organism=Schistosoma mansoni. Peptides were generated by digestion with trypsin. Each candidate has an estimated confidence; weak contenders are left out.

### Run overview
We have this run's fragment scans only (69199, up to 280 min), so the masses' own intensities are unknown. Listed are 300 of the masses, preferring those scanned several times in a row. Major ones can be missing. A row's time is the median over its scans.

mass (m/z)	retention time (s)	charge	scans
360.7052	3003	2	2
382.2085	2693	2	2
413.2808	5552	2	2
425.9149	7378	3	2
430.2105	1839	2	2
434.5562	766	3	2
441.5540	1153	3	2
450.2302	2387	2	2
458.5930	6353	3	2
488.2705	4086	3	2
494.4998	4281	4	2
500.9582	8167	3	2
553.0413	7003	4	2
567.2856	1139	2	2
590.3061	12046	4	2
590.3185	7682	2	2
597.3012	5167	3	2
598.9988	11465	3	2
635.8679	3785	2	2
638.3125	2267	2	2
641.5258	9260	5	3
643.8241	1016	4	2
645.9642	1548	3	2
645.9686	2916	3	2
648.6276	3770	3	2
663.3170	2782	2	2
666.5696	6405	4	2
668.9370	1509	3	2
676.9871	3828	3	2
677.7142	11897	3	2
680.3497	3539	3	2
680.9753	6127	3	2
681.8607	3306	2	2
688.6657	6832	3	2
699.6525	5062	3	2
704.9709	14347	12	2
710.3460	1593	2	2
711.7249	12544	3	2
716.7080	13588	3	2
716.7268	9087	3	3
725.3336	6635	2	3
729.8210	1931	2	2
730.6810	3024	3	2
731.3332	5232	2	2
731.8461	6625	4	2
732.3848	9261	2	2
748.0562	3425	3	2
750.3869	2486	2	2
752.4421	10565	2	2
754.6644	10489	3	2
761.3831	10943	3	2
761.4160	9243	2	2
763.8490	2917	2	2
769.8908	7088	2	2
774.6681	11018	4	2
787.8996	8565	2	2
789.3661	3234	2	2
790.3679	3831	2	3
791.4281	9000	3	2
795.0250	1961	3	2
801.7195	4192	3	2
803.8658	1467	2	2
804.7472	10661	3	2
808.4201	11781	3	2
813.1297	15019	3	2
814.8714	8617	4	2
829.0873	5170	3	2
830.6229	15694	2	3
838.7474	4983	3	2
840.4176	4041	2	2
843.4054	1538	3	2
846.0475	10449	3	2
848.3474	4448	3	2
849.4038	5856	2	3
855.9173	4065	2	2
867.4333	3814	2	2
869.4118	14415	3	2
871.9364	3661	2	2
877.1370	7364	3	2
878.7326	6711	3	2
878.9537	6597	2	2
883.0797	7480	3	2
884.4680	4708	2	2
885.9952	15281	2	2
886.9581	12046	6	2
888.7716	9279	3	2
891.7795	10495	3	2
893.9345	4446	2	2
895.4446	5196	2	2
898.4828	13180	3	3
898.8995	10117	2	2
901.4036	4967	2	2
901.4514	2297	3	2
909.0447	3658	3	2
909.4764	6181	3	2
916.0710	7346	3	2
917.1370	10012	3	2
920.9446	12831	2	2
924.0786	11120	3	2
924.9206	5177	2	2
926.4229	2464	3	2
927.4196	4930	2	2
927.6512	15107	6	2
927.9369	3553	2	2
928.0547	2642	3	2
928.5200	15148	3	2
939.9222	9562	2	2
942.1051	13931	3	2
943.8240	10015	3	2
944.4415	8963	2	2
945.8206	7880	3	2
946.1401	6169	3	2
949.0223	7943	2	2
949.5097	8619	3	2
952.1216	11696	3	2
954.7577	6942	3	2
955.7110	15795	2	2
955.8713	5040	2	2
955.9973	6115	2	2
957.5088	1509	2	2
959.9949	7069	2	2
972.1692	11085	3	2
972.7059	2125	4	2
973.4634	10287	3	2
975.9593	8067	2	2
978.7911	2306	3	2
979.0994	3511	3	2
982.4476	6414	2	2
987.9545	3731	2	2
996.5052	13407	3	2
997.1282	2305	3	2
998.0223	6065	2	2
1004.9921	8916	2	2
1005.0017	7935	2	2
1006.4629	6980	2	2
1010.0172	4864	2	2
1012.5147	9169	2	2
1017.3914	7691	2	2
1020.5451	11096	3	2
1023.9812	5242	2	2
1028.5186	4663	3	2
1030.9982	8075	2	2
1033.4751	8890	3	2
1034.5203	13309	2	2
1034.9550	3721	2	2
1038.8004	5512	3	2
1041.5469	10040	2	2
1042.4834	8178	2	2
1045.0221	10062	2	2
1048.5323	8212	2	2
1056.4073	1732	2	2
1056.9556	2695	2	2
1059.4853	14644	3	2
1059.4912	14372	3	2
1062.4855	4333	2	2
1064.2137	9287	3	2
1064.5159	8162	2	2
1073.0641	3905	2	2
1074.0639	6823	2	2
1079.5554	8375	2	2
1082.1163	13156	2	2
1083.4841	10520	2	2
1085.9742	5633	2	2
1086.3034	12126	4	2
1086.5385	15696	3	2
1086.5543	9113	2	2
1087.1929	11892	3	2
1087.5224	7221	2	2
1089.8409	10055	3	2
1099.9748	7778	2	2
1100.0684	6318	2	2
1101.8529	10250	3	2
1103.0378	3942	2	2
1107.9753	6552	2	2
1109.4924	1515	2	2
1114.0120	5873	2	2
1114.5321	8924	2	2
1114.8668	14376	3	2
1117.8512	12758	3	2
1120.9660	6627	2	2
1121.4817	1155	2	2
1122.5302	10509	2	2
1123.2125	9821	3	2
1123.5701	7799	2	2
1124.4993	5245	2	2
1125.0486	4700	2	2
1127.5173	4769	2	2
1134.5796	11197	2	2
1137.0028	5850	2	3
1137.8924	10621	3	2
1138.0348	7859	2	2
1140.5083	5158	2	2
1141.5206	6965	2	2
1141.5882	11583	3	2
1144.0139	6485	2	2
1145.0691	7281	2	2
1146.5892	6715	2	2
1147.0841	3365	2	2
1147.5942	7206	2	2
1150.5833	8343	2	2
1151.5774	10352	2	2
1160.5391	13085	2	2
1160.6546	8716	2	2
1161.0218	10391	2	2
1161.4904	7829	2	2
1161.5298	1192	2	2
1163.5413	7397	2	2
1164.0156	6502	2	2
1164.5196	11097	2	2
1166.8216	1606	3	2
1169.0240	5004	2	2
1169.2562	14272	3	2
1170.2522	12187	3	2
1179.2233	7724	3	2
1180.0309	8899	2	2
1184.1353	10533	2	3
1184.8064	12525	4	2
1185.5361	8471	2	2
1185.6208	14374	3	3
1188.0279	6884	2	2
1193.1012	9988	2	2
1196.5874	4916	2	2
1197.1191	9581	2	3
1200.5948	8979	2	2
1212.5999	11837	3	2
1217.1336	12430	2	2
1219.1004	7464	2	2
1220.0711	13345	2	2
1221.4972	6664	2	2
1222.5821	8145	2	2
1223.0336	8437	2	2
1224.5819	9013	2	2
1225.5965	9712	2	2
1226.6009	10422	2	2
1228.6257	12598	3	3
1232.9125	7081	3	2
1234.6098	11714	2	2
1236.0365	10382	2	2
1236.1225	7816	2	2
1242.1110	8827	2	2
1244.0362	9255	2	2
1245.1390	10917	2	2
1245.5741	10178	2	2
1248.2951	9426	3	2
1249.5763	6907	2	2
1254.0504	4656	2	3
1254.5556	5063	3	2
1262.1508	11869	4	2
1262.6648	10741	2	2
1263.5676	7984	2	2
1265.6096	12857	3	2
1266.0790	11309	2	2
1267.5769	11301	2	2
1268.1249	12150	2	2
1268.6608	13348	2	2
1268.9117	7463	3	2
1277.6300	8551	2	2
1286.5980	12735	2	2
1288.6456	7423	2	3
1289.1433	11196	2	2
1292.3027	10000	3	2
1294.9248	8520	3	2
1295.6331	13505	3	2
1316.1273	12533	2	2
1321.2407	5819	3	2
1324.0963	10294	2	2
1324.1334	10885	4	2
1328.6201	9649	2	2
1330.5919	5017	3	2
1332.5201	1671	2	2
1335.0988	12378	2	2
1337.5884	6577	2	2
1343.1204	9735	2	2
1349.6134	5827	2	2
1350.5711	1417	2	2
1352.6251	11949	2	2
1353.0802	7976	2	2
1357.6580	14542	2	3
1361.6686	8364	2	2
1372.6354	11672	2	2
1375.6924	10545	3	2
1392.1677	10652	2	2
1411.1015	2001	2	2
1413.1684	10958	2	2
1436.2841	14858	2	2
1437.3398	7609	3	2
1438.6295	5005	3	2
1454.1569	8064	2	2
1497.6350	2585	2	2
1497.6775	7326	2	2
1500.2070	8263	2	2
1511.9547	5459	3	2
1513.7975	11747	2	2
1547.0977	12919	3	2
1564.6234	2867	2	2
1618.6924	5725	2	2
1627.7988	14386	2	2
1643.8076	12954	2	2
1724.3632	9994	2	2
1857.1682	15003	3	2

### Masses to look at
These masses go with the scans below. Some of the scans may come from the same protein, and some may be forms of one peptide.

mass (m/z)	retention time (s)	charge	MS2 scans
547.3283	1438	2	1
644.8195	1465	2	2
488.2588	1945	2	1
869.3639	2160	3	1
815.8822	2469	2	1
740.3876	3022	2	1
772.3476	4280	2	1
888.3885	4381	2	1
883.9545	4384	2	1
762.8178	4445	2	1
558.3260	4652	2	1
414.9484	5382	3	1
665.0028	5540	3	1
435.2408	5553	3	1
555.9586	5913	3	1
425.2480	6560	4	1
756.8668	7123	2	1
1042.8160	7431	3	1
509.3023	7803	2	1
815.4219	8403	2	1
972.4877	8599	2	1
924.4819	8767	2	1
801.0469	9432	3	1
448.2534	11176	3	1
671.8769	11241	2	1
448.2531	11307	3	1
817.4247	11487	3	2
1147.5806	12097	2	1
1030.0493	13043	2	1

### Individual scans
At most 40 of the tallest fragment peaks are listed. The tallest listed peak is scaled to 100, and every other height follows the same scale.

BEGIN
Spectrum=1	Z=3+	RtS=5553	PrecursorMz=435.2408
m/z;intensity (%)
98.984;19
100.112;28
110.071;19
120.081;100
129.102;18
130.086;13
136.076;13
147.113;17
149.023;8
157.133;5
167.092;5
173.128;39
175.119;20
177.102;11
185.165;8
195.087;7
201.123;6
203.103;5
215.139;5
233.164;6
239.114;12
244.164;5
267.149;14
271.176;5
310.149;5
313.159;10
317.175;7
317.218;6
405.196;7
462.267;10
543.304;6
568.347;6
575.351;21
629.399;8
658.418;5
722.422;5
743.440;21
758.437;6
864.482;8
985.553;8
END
Candidate sequences: {"SITHALDTFGLK selected as M+1": "75%"}
Protein: EKC/KEOPS complex subunit CGI121 (A0A5K4F1A2), if the peptide is right
Annotation: 147.11 y1, 317.22 y3, 864.48 y8, 201.12 b2, 129.10 y1-H2O, 130.09 y1-NH3, 173.13 a2, 310.15 THA internal, 110.07 Imm-H, 120.08 Imm-F

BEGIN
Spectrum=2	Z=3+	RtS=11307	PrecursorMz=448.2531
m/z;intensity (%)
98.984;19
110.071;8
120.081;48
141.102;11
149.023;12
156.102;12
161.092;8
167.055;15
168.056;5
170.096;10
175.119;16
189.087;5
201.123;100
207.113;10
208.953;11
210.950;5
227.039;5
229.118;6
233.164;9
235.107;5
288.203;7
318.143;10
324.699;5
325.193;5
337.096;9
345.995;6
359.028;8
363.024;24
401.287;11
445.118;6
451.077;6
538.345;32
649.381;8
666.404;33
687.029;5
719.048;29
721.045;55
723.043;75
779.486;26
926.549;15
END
Candidate sequences: {"DITSFIQHLLR": "99%"}
Protein: Prolyl oligopeptidase (S09 family) (A0A3Q0KVF2)
Annotation: 175.12 y1, 288.20 y2, 401.29 y3, 538.35 y4, 666.40 y5, 779.49 y6, 926.55 y7, 229.12 b2, 649.38 y5-NH3, 325.19 y5-NH3++, 201.12 a2, 161.09 TS-CO internal, 189.09 TS internal, 207.11 SF-CO internal, 235.11 SF internal, 110.07 Imm-H, 120.08 Imm-F

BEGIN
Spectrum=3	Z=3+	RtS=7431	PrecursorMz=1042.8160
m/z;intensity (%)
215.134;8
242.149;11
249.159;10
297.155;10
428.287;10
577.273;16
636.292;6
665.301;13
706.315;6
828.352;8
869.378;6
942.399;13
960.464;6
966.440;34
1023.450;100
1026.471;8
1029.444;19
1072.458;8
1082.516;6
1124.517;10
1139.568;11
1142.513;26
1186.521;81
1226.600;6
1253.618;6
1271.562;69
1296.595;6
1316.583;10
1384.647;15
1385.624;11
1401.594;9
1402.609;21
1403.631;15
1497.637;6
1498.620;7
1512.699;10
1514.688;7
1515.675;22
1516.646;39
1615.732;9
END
Candidate sequences: {"AQQEAHYNSLELQVNSQYGPYEELC(cam)R": "99%"}
Protein: V-type proton ATPase subunit G (G4VCG8)
Annotation: 577.27 y4, 706.32 y5, 869.38 y6, 966.44 y7, 1023.45 y8, 1186.52 y9, 1401.59 y11, 1515.68 y12, 665.30 b6, 828.35 b7, 942.40 b8, 1029.44 b9, 1142.51 b10, 1271.56 b11, 636.29 b11++, 1384.65 b12, 1512.70 b13, 1497.64 y12-H2O, 1498.62 y12-NH3, 1124.52 b10-H2O, 242.15 LQ internal

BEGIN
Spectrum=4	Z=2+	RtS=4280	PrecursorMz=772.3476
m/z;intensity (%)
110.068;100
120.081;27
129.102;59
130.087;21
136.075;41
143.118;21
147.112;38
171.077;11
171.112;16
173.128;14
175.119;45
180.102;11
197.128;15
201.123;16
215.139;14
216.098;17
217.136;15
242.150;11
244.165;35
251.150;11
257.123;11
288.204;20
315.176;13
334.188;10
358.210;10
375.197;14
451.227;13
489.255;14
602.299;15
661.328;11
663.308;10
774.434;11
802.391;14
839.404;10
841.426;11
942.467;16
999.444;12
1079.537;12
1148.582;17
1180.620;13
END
Candidate sequences: {"NTDTIC(cam)EEYGITK": "90%"}
Protein: EKC/KEOPS complex subunit CGI121 (A0A5K4F1A2)
Annotation: 147.11 y1, 839.40 y7, 999.44 y8, 216.10 b2, 129.10 y1-H2O, 130.09 y1-NH3, 136.08 Imm-Y

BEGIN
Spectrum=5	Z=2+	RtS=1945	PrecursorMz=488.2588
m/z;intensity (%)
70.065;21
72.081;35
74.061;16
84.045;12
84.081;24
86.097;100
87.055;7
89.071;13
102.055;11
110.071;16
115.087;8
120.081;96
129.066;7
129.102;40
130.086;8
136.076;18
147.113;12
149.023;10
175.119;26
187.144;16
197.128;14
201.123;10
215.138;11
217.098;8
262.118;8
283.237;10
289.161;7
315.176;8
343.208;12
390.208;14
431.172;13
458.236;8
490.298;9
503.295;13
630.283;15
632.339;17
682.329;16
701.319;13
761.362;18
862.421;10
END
Candidate sequences: {"LTEELTGGR": "99%"}
Protein: Prolyl oligopeptidase (S09 family) (A0A3Q0KVF2)
Annotation: 175.12 y1, 289.16 y3, 390.21 y4, 503.30 y5, 632.34 y6, 862.42 y8, 215.14 b2, 197.13 b2-H2O, 187.14 a2, 74.06 Imm-T, 84.05 Imm-E-H2O, 86.10 Imm-L/I, 102.06 Imm-E

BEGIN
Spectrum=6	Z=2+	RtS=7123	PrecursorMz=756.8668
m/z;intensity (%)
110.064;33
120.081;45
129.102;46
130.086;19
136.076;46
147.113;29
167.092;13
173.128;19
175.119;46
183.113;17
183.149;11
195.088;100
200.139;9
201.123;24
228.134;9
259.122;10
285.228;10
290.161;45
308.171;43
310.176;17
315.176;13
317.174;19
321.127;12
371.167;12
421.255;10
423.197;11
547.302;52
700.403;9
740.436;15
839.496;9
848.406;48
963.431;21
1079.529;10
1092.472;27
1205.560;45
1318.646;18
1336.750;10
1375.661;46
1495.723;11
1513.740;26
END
Candidate sequences: {"HGIIEDWDLMQR": "99%"}
Protein: Prolyl oligopeptidase (S09 family) (A0A3Q0KVF2)
Annotation: 175.12 y1, 547.30 y4, 848.41 y6, 963.43 y7, 1092.47 y8, 1205.56 y9, 1318.65 y10, 1375.66 y11, 195.09 b2, 308.17 b3, 421.26 b4, 290.16 b3-H2O, 167.09 a2

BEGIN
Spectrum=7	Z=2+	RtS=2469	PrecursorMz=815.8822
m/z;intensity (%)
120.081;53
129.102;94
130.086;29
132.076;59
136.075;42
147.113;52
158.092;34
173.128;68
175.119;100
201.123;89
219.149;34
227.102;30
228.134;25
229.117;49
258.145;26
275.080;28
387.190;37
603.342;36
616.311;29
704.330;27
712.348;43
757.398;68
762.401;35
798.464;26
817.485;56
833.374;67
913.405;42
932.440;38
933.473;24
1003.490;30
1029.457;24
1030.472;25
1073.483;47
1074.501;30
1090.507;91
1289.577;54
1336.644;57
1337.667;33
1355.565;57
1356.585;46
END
Candidate sequences: {"EVISESNDGASGGGPVR": "90%"}
Protein: Sporulation protein rmd5-related (Glucose-induced degradation protein 2) (A0A3Q0KIM3)
Annotation: 175.12 y1, 757.40 y9, 1073.48 y12, 1289.58 y14, 229.12 b2, 158.09 y1-NH3, 913.41 b9-H2O, 201.12 a2

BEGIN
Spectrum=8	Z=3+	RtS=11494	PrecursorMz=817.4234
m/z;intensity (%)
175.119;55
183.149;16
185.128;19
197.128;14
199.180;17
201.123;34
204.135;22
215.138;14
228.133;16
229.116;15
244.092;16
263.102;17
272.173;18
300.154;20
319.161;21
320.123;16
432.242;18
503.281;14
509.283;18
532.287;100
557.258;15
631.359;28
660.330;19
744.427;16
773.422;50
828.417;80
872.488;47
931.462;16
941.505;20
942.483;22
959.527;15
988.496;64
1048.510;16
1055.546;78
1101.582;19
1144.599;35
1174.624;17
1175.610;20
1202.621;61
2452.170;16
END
Candidate sequences: {"RLGTGLDDLNFFIGDEALALDGK": "99%"}
Protein: Prolyl oligopeptidase (S09 family) (A0A3Q0KVF2)
Annotation: 204.14 y2, 319.16 y3, 432.24 y4, 503.28 y5, 931.46 y9, 988.50 y10, 1101.58 y11, 828.42 b8, 941.51 b9, 1055.55 b10, 1202.62 b11, 1174.62 a11, 300.15 ALD internal

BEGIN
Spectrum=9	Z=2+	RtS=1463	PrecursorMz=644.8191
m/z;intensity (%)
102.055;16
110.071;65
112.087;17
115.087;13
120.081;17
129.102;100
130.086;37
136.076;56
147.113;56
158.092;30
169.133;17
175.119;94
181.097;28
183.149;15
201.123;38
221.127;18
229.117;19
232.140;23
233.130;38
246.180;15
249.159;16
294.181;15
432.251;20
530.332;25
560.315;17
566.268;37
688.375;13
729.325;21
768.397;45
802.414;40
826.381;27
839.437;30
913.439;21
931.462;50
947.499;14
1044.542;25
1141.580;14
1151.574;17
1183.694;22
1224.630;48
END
Candidate sequences: {"M(ox)PLENQQTVGR": "99%"}
Protein: LIM zinc-binding domain-containing protein (A0A5K4ESK2)
Annotation: 175.12 y1, 232.14 y2, 432.25 y4, 560.32 y5, 688.38 y6, 802.41 y7, 931.46 y8, 1044.54 y9, 1141.58 y10, 729.33 b6, 158.09 y1-NH3, 913.44 y8-H2O, 181.10 b2-CH4SO, 294.18 b3-CH4SO, 102.06 Imm-E, 112.09 Imm-R-NH3

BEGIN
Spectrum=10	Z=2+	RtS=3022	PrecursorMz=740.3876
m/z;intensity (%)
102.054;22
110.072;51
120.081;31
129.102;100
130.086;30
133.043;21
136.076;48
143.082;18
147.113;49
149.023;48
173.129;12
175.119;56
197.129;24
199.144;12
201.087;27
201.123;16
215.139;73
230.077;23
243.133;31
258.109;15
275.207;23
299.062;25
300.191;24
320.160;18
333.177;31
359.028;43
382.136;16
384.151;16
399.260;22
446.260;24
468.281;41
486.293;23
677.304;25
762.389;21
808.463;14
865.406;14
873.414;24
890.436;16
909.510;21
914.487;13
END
Candidate sequences: {"ELAEQTYEQIKK": "90%"}
Protein: ATP-dependent RNA helicase (A0A3Q0KRM8)
Annotation: 147.11 y1, 275.21 y2, 808.46 y6, 909.51 y7, 243.13 b2, 129.10 y1-H2O, 130.09 y1-NH3, 102.05 a1, 215.14 a2, 136.08 Imm-Y

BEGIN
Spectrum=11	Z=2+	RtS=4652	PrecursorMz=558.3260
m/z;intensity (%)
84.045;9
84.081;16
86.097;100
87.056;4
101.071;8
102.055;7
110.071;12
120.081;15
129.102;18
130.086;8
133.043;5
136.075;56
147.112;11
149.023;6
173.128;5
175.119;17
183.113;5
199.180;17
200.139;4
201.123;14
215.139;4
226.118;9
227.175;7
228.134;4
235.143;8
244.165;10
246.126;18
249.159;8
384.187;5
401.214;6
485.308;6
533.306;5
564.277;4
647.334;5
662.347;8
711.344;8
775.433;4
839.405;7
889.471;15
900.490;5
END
Candidate sequences: {"ILNLEVTGTR": "99%"}
Protein: SAP domain-containing protein (G4VME0)
Annotation: 175.12 y1, 533.31 y5, 662.35 y6, 775.43 y7, 889.47 y8, 227.18 b2, 199.18 a2, 84.05 Imm-E-H2O, 86.10 Imm-L/I, 87.06 Imm-N, 102.06 Imm-E
Looks chimeric with: LYQFYPER (2+), giving 401.21 y3, 564.28 y4, 711.34 y5, 839.41 y6

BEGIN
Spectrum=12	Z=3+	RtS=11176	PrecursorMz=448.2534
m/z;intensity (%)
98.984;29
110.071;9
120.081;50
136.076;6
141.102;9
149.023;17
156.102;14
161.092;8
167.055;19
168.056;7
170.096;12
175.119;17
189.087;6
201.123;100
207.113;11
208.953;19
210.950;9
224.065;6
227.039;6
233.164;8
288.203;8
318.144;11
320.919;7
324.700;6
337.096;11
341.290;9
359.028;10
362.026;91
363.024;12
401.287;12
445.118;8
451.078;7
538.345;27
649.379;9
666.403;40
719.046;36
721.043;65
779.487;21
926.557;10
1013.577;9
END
Same precursor as scan 2, but 2 min earlier. The peaks in common include scan 2's y1, y2, y3, y4, y5, y6 and y7.
Candidate sequences: {"DITSFIQHLLR": "99%"}
Protein: Prolyl oligopeptidase (S09 family) (A0A3Q0KVF2)
Annotation: 175.12 y1, 288.20 y2, 401.29 y3, 538.35 y4, 666.40 y5, 779.49 y6, 926.56 y7, 649.38 y5-NH3, 201.12 a2, 161.09 TS-CO internal, 189.09 TS internal, 110.07 Imm-H, 120.08 Imm-F

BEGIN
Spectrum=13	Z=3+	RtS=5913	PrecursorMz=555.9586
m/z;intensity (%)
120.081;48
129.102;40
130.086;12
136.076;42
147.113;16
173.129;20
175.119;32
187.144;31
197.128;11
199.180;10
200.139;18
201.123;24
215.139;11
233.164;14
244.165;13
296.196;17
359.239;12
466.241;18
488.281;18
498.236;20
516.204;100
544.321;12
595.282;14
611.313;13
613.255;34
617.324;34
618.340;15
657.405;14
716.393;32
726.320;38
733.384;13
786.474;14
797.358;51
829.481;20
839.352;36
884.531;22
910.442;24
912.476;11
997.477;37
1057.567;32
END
Candidate sequences: {"IFANYPNIDLSDRK": "60%"}
Protein: SAP domain-containing protein (G4VME0), if the peptide is right
Annotation: 147.11 y1, 733.38 y6, 1057.57 y9, 129.10 y1-H2O, 130.09 y1-NH3, 233.16 a2, 120.08 Imm-F, 136.08 Imm-Y
Looks chimeric with: RDEDPPELVEEAIR (3+), giving 175.12 y1, 359.24 y3, 488.28 y4, 516.20 b4, 613.26 b5, 617.32 y5, 716.39 y6, 829.48 y7, 839.35 b7

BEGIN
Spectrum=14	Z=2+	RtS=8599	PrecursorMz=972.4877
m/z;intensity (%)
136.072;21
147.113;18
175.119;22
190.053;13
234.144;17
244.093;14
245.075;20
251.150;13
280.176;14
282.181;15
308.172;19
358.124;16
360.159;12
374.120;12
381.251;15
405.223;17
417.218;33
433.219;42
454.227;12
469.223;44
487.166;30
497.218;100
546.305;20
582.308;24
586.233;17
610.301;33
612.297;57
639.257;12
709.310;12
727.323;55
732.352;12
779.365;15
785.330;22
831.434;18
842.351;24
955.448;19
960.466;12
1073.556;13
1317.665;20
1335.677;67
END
Candidate sequences: {"(ac)-M(ox)IGHLPAIVIDNGTGYSK": "90%"}
Protein: Prolyl oligopeptidase (S09 family) (A0A3Q0KVF2)
Annotation: 147.11 y1, 234.14 y2, 454.23 y4, 612.30 y6, 190.05 b1, 360.16 b3, 497.22 b4, 610.30 b5, 709.31 y7-NH3, 1317.67 y13-NH3, 433.22 b4-CH4SO, 546.31 b5-CH4SO, 469.22 a4, 582.31 a5, 282.18 LPA internal, 308.17 IGH internal, 381.25 PAIV internal, 405.22 GHLP internal

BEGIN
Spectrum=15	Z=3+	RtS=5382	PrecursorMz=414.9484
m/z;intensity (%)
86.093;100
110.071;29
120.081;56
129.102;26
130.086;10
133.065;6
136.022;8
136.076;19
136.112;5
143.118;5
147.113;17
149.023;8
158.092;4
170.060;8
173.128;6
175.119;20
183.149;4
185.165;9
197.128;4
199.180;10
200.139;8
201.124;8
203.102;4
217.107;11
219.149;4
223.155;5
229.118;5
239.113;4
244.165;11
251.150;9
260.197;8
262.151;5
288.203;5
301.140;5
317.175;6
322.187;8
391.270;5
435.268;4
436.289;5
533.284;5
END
Candidate sequences: {"KPPLLLALHLK": "90%"}
Protein: Ubiquitin carboxyl-terminal hydrolase (A0A3Q0KBD5)
Annotation: 147.11 y1, 260.20 y2, 436.29 b4, 129.10 y1-H2O, 130.09 y1-NH3, 110.07 Imm-H

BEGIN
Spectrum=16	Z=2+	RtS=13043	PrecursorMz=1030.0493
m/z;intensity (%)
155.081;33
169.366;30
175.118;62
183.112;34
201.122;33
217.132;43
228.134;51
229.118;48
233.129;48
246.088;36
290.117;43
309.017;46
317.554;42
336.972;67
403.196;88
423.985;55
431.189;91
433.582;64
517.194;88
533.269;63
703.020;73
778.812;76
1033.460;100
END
Candidate sequences: no reliable match

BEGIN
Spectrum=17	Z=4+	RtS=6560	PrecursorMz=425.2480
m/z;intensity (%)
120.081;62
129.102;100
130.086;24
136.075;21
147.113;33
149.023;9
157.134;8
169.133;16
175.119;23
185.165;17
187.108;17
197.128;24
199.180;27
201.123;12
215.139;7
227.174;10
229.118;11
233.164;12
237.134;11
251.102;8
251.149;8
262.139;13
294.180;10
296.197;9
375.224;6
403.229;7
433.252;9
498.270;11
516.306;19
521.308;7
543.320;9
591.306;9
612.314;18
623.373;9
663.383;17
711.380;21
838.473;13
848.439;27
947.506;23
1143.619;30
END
Candidate sequences: {"VLDVKPVVHVNFGFK": "99%"}
Protein: V-type proton ATPase subunit G (G4VCG8)
Annotation: 147.11 y1, 294.18 y2, 498.27 y4, 612.31 y5, 711.38 y6, 848.44 y7, 947.51 y8, 1143.62 y10, 129.10 y1-H2O, 130.09 y1-NH3, 185.17 a2, 296.20 PVV internal, 433.25 PVVH internal, 120.08 Imm-F

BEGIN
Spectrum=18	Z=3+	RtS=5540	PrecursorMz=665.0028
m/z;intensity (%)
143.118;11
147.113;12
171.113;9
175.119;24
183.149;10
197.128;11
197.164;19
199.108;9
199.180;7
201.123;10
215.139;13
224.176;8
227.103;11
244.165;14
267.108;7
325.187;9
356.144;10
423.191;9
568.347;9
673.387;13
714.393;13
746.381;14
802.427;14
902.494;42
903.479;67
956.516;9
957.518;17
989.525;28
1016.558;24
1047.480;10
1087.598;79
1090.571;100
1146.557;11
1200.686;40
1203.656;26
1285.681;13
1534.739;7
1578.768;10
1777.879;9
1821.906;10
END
Candidate sequences: no peptide assigned

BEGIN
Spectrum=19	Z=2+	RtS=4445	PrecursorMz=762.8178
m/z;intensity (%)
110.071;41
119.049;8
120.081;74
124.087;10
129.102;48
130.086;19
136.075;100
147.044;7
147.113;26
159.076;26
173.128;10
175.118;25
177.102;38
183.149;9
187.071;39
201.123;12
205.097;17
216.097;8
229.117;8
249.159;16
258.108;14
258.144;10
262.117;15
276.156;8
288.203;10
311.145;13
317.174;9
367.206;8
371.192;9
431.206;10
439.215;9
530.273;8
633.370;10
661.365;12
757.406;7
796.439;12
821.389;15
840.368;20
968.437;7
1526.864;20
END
Candidate sequences: {"GFGFEM(ox)GSEQYEK": "99%"}
Protein: SAP domain-containing protein (G4VME0)
Annotation: 147.11 y1, 276.16 y2, 439.22 y3, 840.37 y7, 205.10 b2, 262.12 b3, 129.10 y1-H2O, 130.09 y1-NH3, 258.14 y2-H2O, 177.10 a2, 258.11 EQ internal, 120.08 Imm-F, 136.08 Imm-Y

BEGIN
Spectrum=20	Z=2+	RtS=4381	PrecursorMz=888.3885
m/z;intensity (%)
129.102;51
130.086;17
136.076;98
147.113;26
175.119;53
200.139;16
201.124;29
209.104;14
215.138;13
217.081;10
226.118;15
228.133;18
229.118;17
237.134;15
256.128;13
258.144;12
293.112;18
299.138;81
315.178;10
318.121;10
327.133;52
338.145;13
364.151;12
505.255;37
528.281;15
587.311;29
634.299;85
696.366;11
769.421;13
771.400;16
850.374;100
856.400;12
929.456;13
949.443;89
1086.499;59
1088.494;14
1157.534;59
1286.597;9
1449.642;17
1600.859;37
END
Candidate sequences: {"YYYEAHVTDEGLC(cam)R": "99%"}
Protein: ATP-dependent RNA helicase (A0A3Q0KRM8)
Annotation: 175.12 y1, 505.26 y4, 634.30 y5, 850.37 y7, 949.44 y8, 1086.50 y9, 1157.53 y10, 1449.64 y12, 327.13 b2, 318.12 y2-NH3, 299.14 a2, 201.12 VT internal, 209.10 AH internal, 217.08 TD internal, 237.13 HV internal, 293.11 YE internal, 338.15 EAH internal, 364.15 YEA internal, 136.08 Imm-Y

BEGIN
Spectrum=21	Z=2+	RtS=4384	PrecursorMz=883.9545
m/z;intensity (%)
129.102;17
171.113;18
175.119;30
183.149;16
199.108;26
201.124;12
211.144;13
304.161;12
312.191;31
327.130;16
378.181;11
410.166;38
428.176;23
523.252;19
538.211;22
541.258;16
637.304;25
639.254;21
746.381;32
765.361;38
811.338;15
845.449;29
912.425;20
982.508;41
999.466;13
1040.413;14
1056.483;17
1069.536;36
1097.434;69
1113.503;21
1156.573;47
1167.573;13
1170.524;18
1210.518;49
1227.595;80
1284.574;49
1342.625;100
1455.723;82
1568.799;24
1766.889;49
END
Candidate sequences: {"TPILDASSHVQQEVSR": "99%"}
Protein: LIM zinc-binding domain-containing protein (A0A5K4ESK2)
Annotation: 175.12 y1, 746.38 y6, 845.45 y7, 982.51 y8, 1069.54 y9, 1156.57 y10, 1227.60 y11, 1342.63 y12, 1455.72 y13, 1568.80 y14, 199.11 b2, 312.19 b3, 171.11 a2, 183.15 PI-CO internal, 211.14 PI internal

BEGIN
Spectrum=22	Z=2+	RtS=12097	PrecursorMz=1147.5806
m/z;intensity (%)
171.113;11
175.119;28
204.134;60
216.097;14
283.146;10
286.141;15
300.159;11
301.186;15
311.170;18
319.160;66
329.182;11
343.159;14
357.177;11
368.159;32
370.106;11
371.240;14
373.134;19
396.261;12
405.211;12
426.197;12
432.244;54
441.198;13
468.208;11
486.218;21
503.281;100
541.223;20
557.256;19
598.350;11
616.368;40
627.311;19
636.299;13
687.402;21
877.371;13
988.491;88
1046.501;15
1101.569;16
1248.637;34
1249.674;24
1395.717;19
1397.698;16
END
Compared with scan 8, this peptide measures about 156.10 Da lighter. Recurring here: that scan's y2, y3, y4, y5, y10 and y11.
Candidate sequences: {"LGTGLDDLNFFIGDEALALDGK": "99%"}
Protein: Prolyl oligopeptidase (S09 family) (A0A3Q0KVF2)
Annotation: 204.13 y2, 319.16 y3, 432.24 y4, 503.28 y5, 616.37 y6, 687.40 y7, 988.49 y10, 1101.57 y11, 1248.64 y12, 1395.72 y13, 171.11 b2, 329.18 b4, 598.35 y6-H2O, 311.17 b4-H2O, 301.19 a4, 216.10 GTG internal, 286.14 GLD internal, 343.16 DLN internal, 357.18 ALDG internal, 373.13 GDEA internal

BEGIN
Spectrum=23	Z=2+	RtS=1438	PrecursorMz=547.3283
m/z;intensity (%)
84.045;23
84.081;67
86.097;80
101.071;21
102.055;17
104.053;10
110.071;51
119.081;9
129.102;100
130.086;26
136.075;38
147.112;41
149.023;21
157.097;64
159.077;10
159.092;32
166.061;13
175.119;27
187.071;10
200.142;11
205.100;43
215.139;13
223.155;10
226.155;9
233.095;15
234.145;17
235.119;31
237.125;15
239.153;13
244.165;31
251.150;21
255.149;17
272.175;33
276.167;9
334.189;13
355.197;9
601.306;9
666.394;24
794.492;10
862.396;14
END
Candidate sequences: {"WIKPHVVSK": "99%"}
Protein: Prolyl oligopeptidase (S09 family) (A0A3Q0KVF2)
Annotation: 147.11 y1, 234.15 y2, 666.39 y6, 794.49 y7, 129.10 y1-H2O, 130.09 y1-NH3, 276.17 y5-H2O++, 272.18 a2, 334.19 PHV internal, 84.08 Imm-K-NH3, 86.10 Imm-L/I, 110.07 Imm-H, 159.09 Imm-W

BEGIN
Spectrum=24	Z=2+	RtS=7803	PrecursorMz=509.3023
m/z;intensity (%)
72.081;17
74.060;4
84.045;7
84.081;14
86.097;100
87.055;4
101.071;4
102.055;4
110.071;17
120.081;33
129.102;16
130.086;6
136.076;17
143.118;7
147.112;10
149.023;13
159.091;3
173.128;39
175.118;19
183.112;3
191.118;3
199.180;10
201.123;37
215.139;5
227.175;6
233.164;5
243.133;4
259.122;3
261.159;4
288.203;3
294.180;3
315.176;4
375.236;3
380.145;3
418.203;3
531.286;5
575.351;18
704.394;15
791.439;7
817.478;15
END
Candidate sequences: {"SLLESILSR": "98%"}
Protein: EKC/KEOPS complex subunit CGI121 (A0A5K4F1A2)
Annotation: 175.12 y1, 375.24 y3, 575.35 y5, 704.39 y6, 817.48 y7, 201.12 b2, 183.11 b2-H2O, 173.13 a2, 199.18 LL-CO internal, 215.14 LE-CO internal, 227.18 LL internal, 243.13 LE internal, 84.05 Imm-E-H2O, 86.10 Imm-L/I, 102.06 Imm-E

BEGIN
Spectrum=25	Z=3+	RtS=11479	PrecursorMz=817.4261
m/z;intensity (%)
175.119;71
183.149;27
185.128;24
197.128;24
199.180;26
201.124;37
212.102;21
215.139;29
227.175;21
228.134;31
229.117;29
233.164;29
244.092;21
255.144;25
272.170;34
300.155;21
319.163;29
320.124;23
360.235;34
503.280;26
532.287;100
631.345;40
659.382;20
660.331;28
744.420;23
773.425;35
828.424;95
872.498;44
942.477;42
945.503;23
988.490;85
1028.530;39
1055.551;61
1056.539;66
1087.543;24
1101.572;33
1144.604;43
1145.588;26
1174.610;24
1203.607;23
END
The same precursor as scan 8 and at about the same time. Shared peaks include that scan's b8, b10, y3, y5, y10 and y11.
Candidate sequences: {"RLGTGLDDLNFFIGDEALALDGK": "90%"}
Protein: Prolyl oligopeptidase (S09 family) (A0A3Q0KVF2)
Annotation: 319.16 y3, 503.28 y5, 988.49 y10, 1101.57 y11, 828.42 b8, 1055.55 b10, 300.16 ALD internal

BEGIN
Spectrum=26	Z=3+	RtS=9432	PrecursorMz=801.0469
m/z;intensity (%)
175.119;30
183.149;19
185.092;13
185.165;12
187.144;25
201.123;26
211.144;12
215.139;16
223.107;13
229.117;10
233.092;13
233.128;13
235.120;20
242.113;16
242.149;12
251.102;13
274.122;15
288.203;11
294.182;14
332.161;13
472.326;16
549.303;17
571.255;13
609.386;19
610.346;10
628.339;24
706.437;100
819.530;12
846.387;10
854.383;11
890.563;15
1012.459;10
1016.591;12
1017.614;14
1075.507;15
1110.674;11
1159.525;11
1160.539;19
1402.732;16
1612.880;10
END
Candidate sequences: {"YSVWEGNPYC(cam)EPHYLVLFK": "60%"}
Protein: LIM zinc-binding domain-containing protein (A0A5K4ESK2), if the peptide is right
Annotation: 294.18 y2, 1016.59 y8, 251.10 b2, 233.09 b2-H2O, 332.16 b3-H2O, 223.11 a2

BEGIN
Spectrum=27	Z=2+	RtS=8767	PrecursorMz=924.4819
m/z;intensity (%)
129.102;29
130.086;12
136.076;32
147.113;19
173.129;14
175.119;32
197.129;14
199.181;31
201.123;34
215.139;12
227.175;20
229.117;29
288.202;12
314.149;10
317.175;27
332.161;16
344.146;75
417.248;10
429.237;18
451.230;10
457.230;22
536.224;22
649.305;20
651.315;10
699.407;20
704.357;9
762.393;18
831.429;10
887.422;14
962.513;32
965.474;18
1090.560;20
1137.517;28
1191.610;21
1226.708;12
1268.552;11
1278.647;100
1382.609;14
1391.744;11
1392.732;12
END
Candidate sequences: {"LDDLISTQSLLLSNC(cam)R": "99%"}
Protein: ATP-dependent RNA helicase (A0A3Q0KRM8)
Annotation: 175.12 y1, 536.22 y4, 649.31 y5, 762.39 y6, 962.51 y8, 1090.56 y9, 1191.61 y10, 1278.65 y11, 1391.74 y12, 229.12 b2, 344.15 b3, 457.23 b4, 201.12 a2, 429.24 a4, 199.18 LI-CO internal, 227.18 LI internal

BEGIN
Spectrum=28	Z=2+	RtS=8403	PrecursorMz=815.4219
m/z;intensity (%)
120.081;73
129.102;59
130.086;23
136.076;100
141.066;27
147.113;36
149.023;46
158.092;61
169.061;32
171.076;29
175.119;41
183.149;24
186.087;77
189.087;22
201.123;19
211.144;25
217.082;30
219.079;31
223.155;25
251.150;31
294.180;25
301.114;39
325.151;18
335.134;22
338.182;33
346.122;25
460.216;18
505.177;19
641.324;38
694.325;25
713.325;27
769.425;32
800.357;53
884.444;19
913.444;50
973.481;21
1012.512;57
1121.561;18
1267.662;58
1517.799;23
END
Candidate sequences: {"GLYGNIVLSGGSSMFK": "90%"}
Protein: Prolyl oligopeptidase (S09 family) (A0A3Q0KVF2)
Annotation: 147.11 y1, 294.18 y2, 713.33 y7, 800.36 y8, 913.44 y9, 1012.51 y10, 129.10 y1-H2O, 130.09 y1-NH3, 335.13 YGN internal, 120.08 Imm-F, 136.08 Imm-Y

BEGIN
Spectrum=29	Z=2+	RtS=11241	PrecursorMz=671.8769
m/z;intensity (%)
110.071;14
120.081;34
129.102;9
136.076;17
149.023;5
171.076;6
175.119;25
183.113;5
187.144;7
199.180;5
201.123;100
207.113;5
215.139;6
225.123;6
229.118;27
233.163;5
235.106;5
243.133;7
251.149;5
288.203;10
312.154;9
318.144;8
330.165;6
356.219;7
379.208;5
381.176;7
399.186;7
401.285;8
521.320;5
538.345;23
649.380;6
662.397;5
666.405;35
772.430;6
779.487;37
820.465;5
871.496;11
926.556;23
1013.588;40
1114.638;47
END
The same neutral mass as scan 12, in a different charge state. Recurring here: scan 12's y1, y2, y3, y4, y5, y6 and y7.
Candidate sequences: {"DITSFIQHLLR": "99%"}
Protein: Prolyl oligopeptidase (S09 family) (A0A3Q0KVF2)
Annotation: 175.12 y1, 288.20 y2, 401.29 y3, 538.35 y4, 666.41 y5, 779.49 y6, 926.56 y7, 1013.59 y8, 1114.64 y9, 229.12 b2, 330.17 b3, 521.32 y4-NH3, 649.38 y5-NH3, 312.15 b3-H2O, 399.19 b4-H2O, 201.12 a2, 187.14 IT-CO internal, 207.11 SF-CO internal, 215.14 IT internal, 235.11 SF internal, 251.15 HL internal, 379.21 IQH internal, 110.07 Imm-H, 120.08 Imm-F

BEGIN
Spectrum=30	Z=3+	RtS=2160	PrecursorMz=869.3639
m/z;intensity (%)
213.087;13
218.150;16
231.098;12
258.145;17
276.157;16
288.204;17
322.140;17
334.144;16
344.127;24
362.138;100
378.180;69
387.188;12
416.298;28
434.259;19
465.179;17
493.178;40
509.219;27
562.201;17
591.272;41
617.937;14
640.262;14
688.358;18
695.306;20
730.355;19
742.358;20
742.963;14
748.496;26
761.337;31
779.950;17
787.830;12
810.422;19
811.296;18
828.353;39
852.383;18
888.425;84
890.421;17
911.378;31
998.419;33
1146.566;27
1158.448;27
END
Candidate sequences: {"QNFSHKPEDEAYC(cam)SSESTEC(cam)AK selected as M+2": "90%"}
Protein: LIM zinc-binding domain-containing protein (A0A5K4ESK2)
Annotation: 218.15 y2, 378.18 y3, 695.31 y6, 911.38 y8, 998.42 y9, 1158.45 y10, 742.36 b6

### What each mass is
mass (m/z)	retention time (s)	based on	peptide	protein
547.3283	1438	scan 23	WIKPHVVSK	Prolyl oligopeptidase (S09 family) (A0A3Q0KVF2)
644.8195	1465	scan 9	M(ox)PLENQQTVGR	LIM zinc-binding domain-containing protein (A0A5K4ESK2)
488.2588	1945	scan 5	LTEELTGGR	Prolyl oligopeptidase (S09 family) (A0A3Q0KVF2)
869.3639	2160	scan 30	QNFSHKPEDEAYC(cam)SSESTEC(cam)AK selected as M+2	LIM zinc-binding domain-containing protein (A0A5K4ESK2)
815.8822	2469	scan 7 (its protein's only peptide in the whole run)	EVISESNDGASGGGPVR	Sporulation protein rmd5-related (Glucose-induced degradation protein 2) (A0A3Q0KIM3) (rests on one peptide)
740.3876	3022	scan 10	ELAEQTYEQIKK	ATP-dependent RNA helicase (A0A3Q0KRM8)
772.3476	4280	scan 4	NTDTIC(cam)EEYGITK	EKC/KEOPS complex subunit CGI121 (A0A5K4F1A2)
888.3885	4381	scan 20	YYYEAHVTDEGLC(cam)R	ATP-dependent RNA helicase (A0A3Q0KRM8)
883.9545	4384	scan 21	TPILDASSHVQQEVSR	LIM zinc-binding domain-containing protein (A0A5K4ESK2)
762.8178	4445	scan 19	GFGFEM(ox)GSEQYEK	SAP domain-containing protein (G4VME0)
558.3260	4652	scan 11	ILNLEVTGTR	SAP domain-containing protein (G4VME0)
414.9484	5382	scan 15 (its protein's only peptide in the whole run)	KPPLLLALHLK	Ubiquitin carboxyl-terminal hydrolase (A0A3Q0KBD5) (rests on one peptide)
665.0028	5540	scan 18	unlabelled	-
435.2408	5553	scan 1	SITHALDTFGLK selected as M+1 (uncertain)	EKC/KEOPS complex subunit CGI121 (A0A5K4F1A2), if the peptide is right
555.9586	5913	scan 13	IFANYPNIDLSDRK (uncertain)	SAP domain-containing protein (G4VME0), if the peptide is right
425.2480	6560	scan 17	VLDVKPVVHVNFGFK	V-type proton ATPase subunit G (G4VCG8)
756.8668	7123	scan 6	HGIIEDWDLMQR	Prolyl oligopeptidase (S09 family) (A0A3Q0KVF2)
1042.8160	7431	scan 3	AQQEAHYNSLELQVNSQYGPYEELC(cam)R	V-type proton ATPase subunit G (G4VCG8)
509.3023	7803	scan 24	SLLESILSR	EKC/KEOPS complex subunit CGI121 (A0A5K4F1A2)
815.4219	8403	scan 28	GLYGNIVLSGGSSMFK	Prolyl oligopeptidase (S09 family) (A0A3Q0KVF2)
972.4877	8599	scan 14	(ac)-M(ox)IGHLPAIVIDNGTGYSK	Prolyl oligopeptidase (S09 family) (A0A3Q0KVF2)
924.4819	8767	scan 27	LDDLISTQSLLLSNC(cam)R	ATP-dependent RNA helicase (A0A3Q0KRM8)
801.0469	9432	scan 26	YSVWEGNPYC(cam)EPHYLVLFK (uncertain)	LIM zinc-binding domain-containing protein (A0A5K4ESK2), if the peptide is right
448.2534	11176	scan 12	DITSFIQHLLR	Prolyl oligopeptidase (S09 family) (A0A3Q0KVF2)
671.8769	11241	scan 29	DITSFIQHLLR	Prolyl oligopeptidase (S09 family) (A0A3Q0KVF2)
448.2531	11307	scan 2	DITSFIQHLLR	Prolyl oligopeptidase (S09 family) (A0A3Q0KVF2)
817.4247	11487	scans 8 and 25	RLGTGLDDLNFFIGDEALALDGK	Prolyl oligopeptidase (S09 family) (A0A3Q0KVF2)
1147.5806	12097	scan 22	LGTGLDDLNFFIGDEALALDGK	Prolyl oligopeptidase (S09 family) (A0A3Q0KVF2)
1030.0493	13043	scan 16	unlabelled	-

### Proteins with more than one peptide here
- Scans 2, 5, 6, 8, 12, 14, 22, 23, 25, 28 and 29: 8 peptides of Prolyl oligopeptidase (S09 family) (A0A3Q0KVF2). These scans cover residues 1-18, 50-72, 83-94, 202-212, 255-263, 317-332 and 352-360 of its 421 residues.
- Scans 3 and 17: 2 peptides of V-type proton ATPase subunit G (G4VCG8). These scans cover residues 52-77 and 106-120 of its 124 residues.
- Scans 4 and 24: 2 peptides of EKC/KEOPS complex subunit CGI121 (A0A5K4F1A2). These scans cover residues 161-173 and 188-196 of its 205 residues. Scan 1 may belong here too.
- Scans 9, 21 and 30: 3 peptides of LIM zinc-binding domain-containing protein (A0A5K4ESK2). These scans cover residues 533-548, 622-632 and 675-696 of its 730 residues. Scan 26 may belong here too.
- Scans 10, 20 and 27: 3 peptides of ATP-dependent RNA helicase (A0A3Q0KRM8). These scans cover residues 135-148, 299-310 and 352-367 of its 742 residues.
- Scans 11 and 19: 2 peptides of SAP domain-containing protein (G4VME0). These scans cover residues 140-152 and 171-180 of its 400 residues. Scan 13 may belong here too.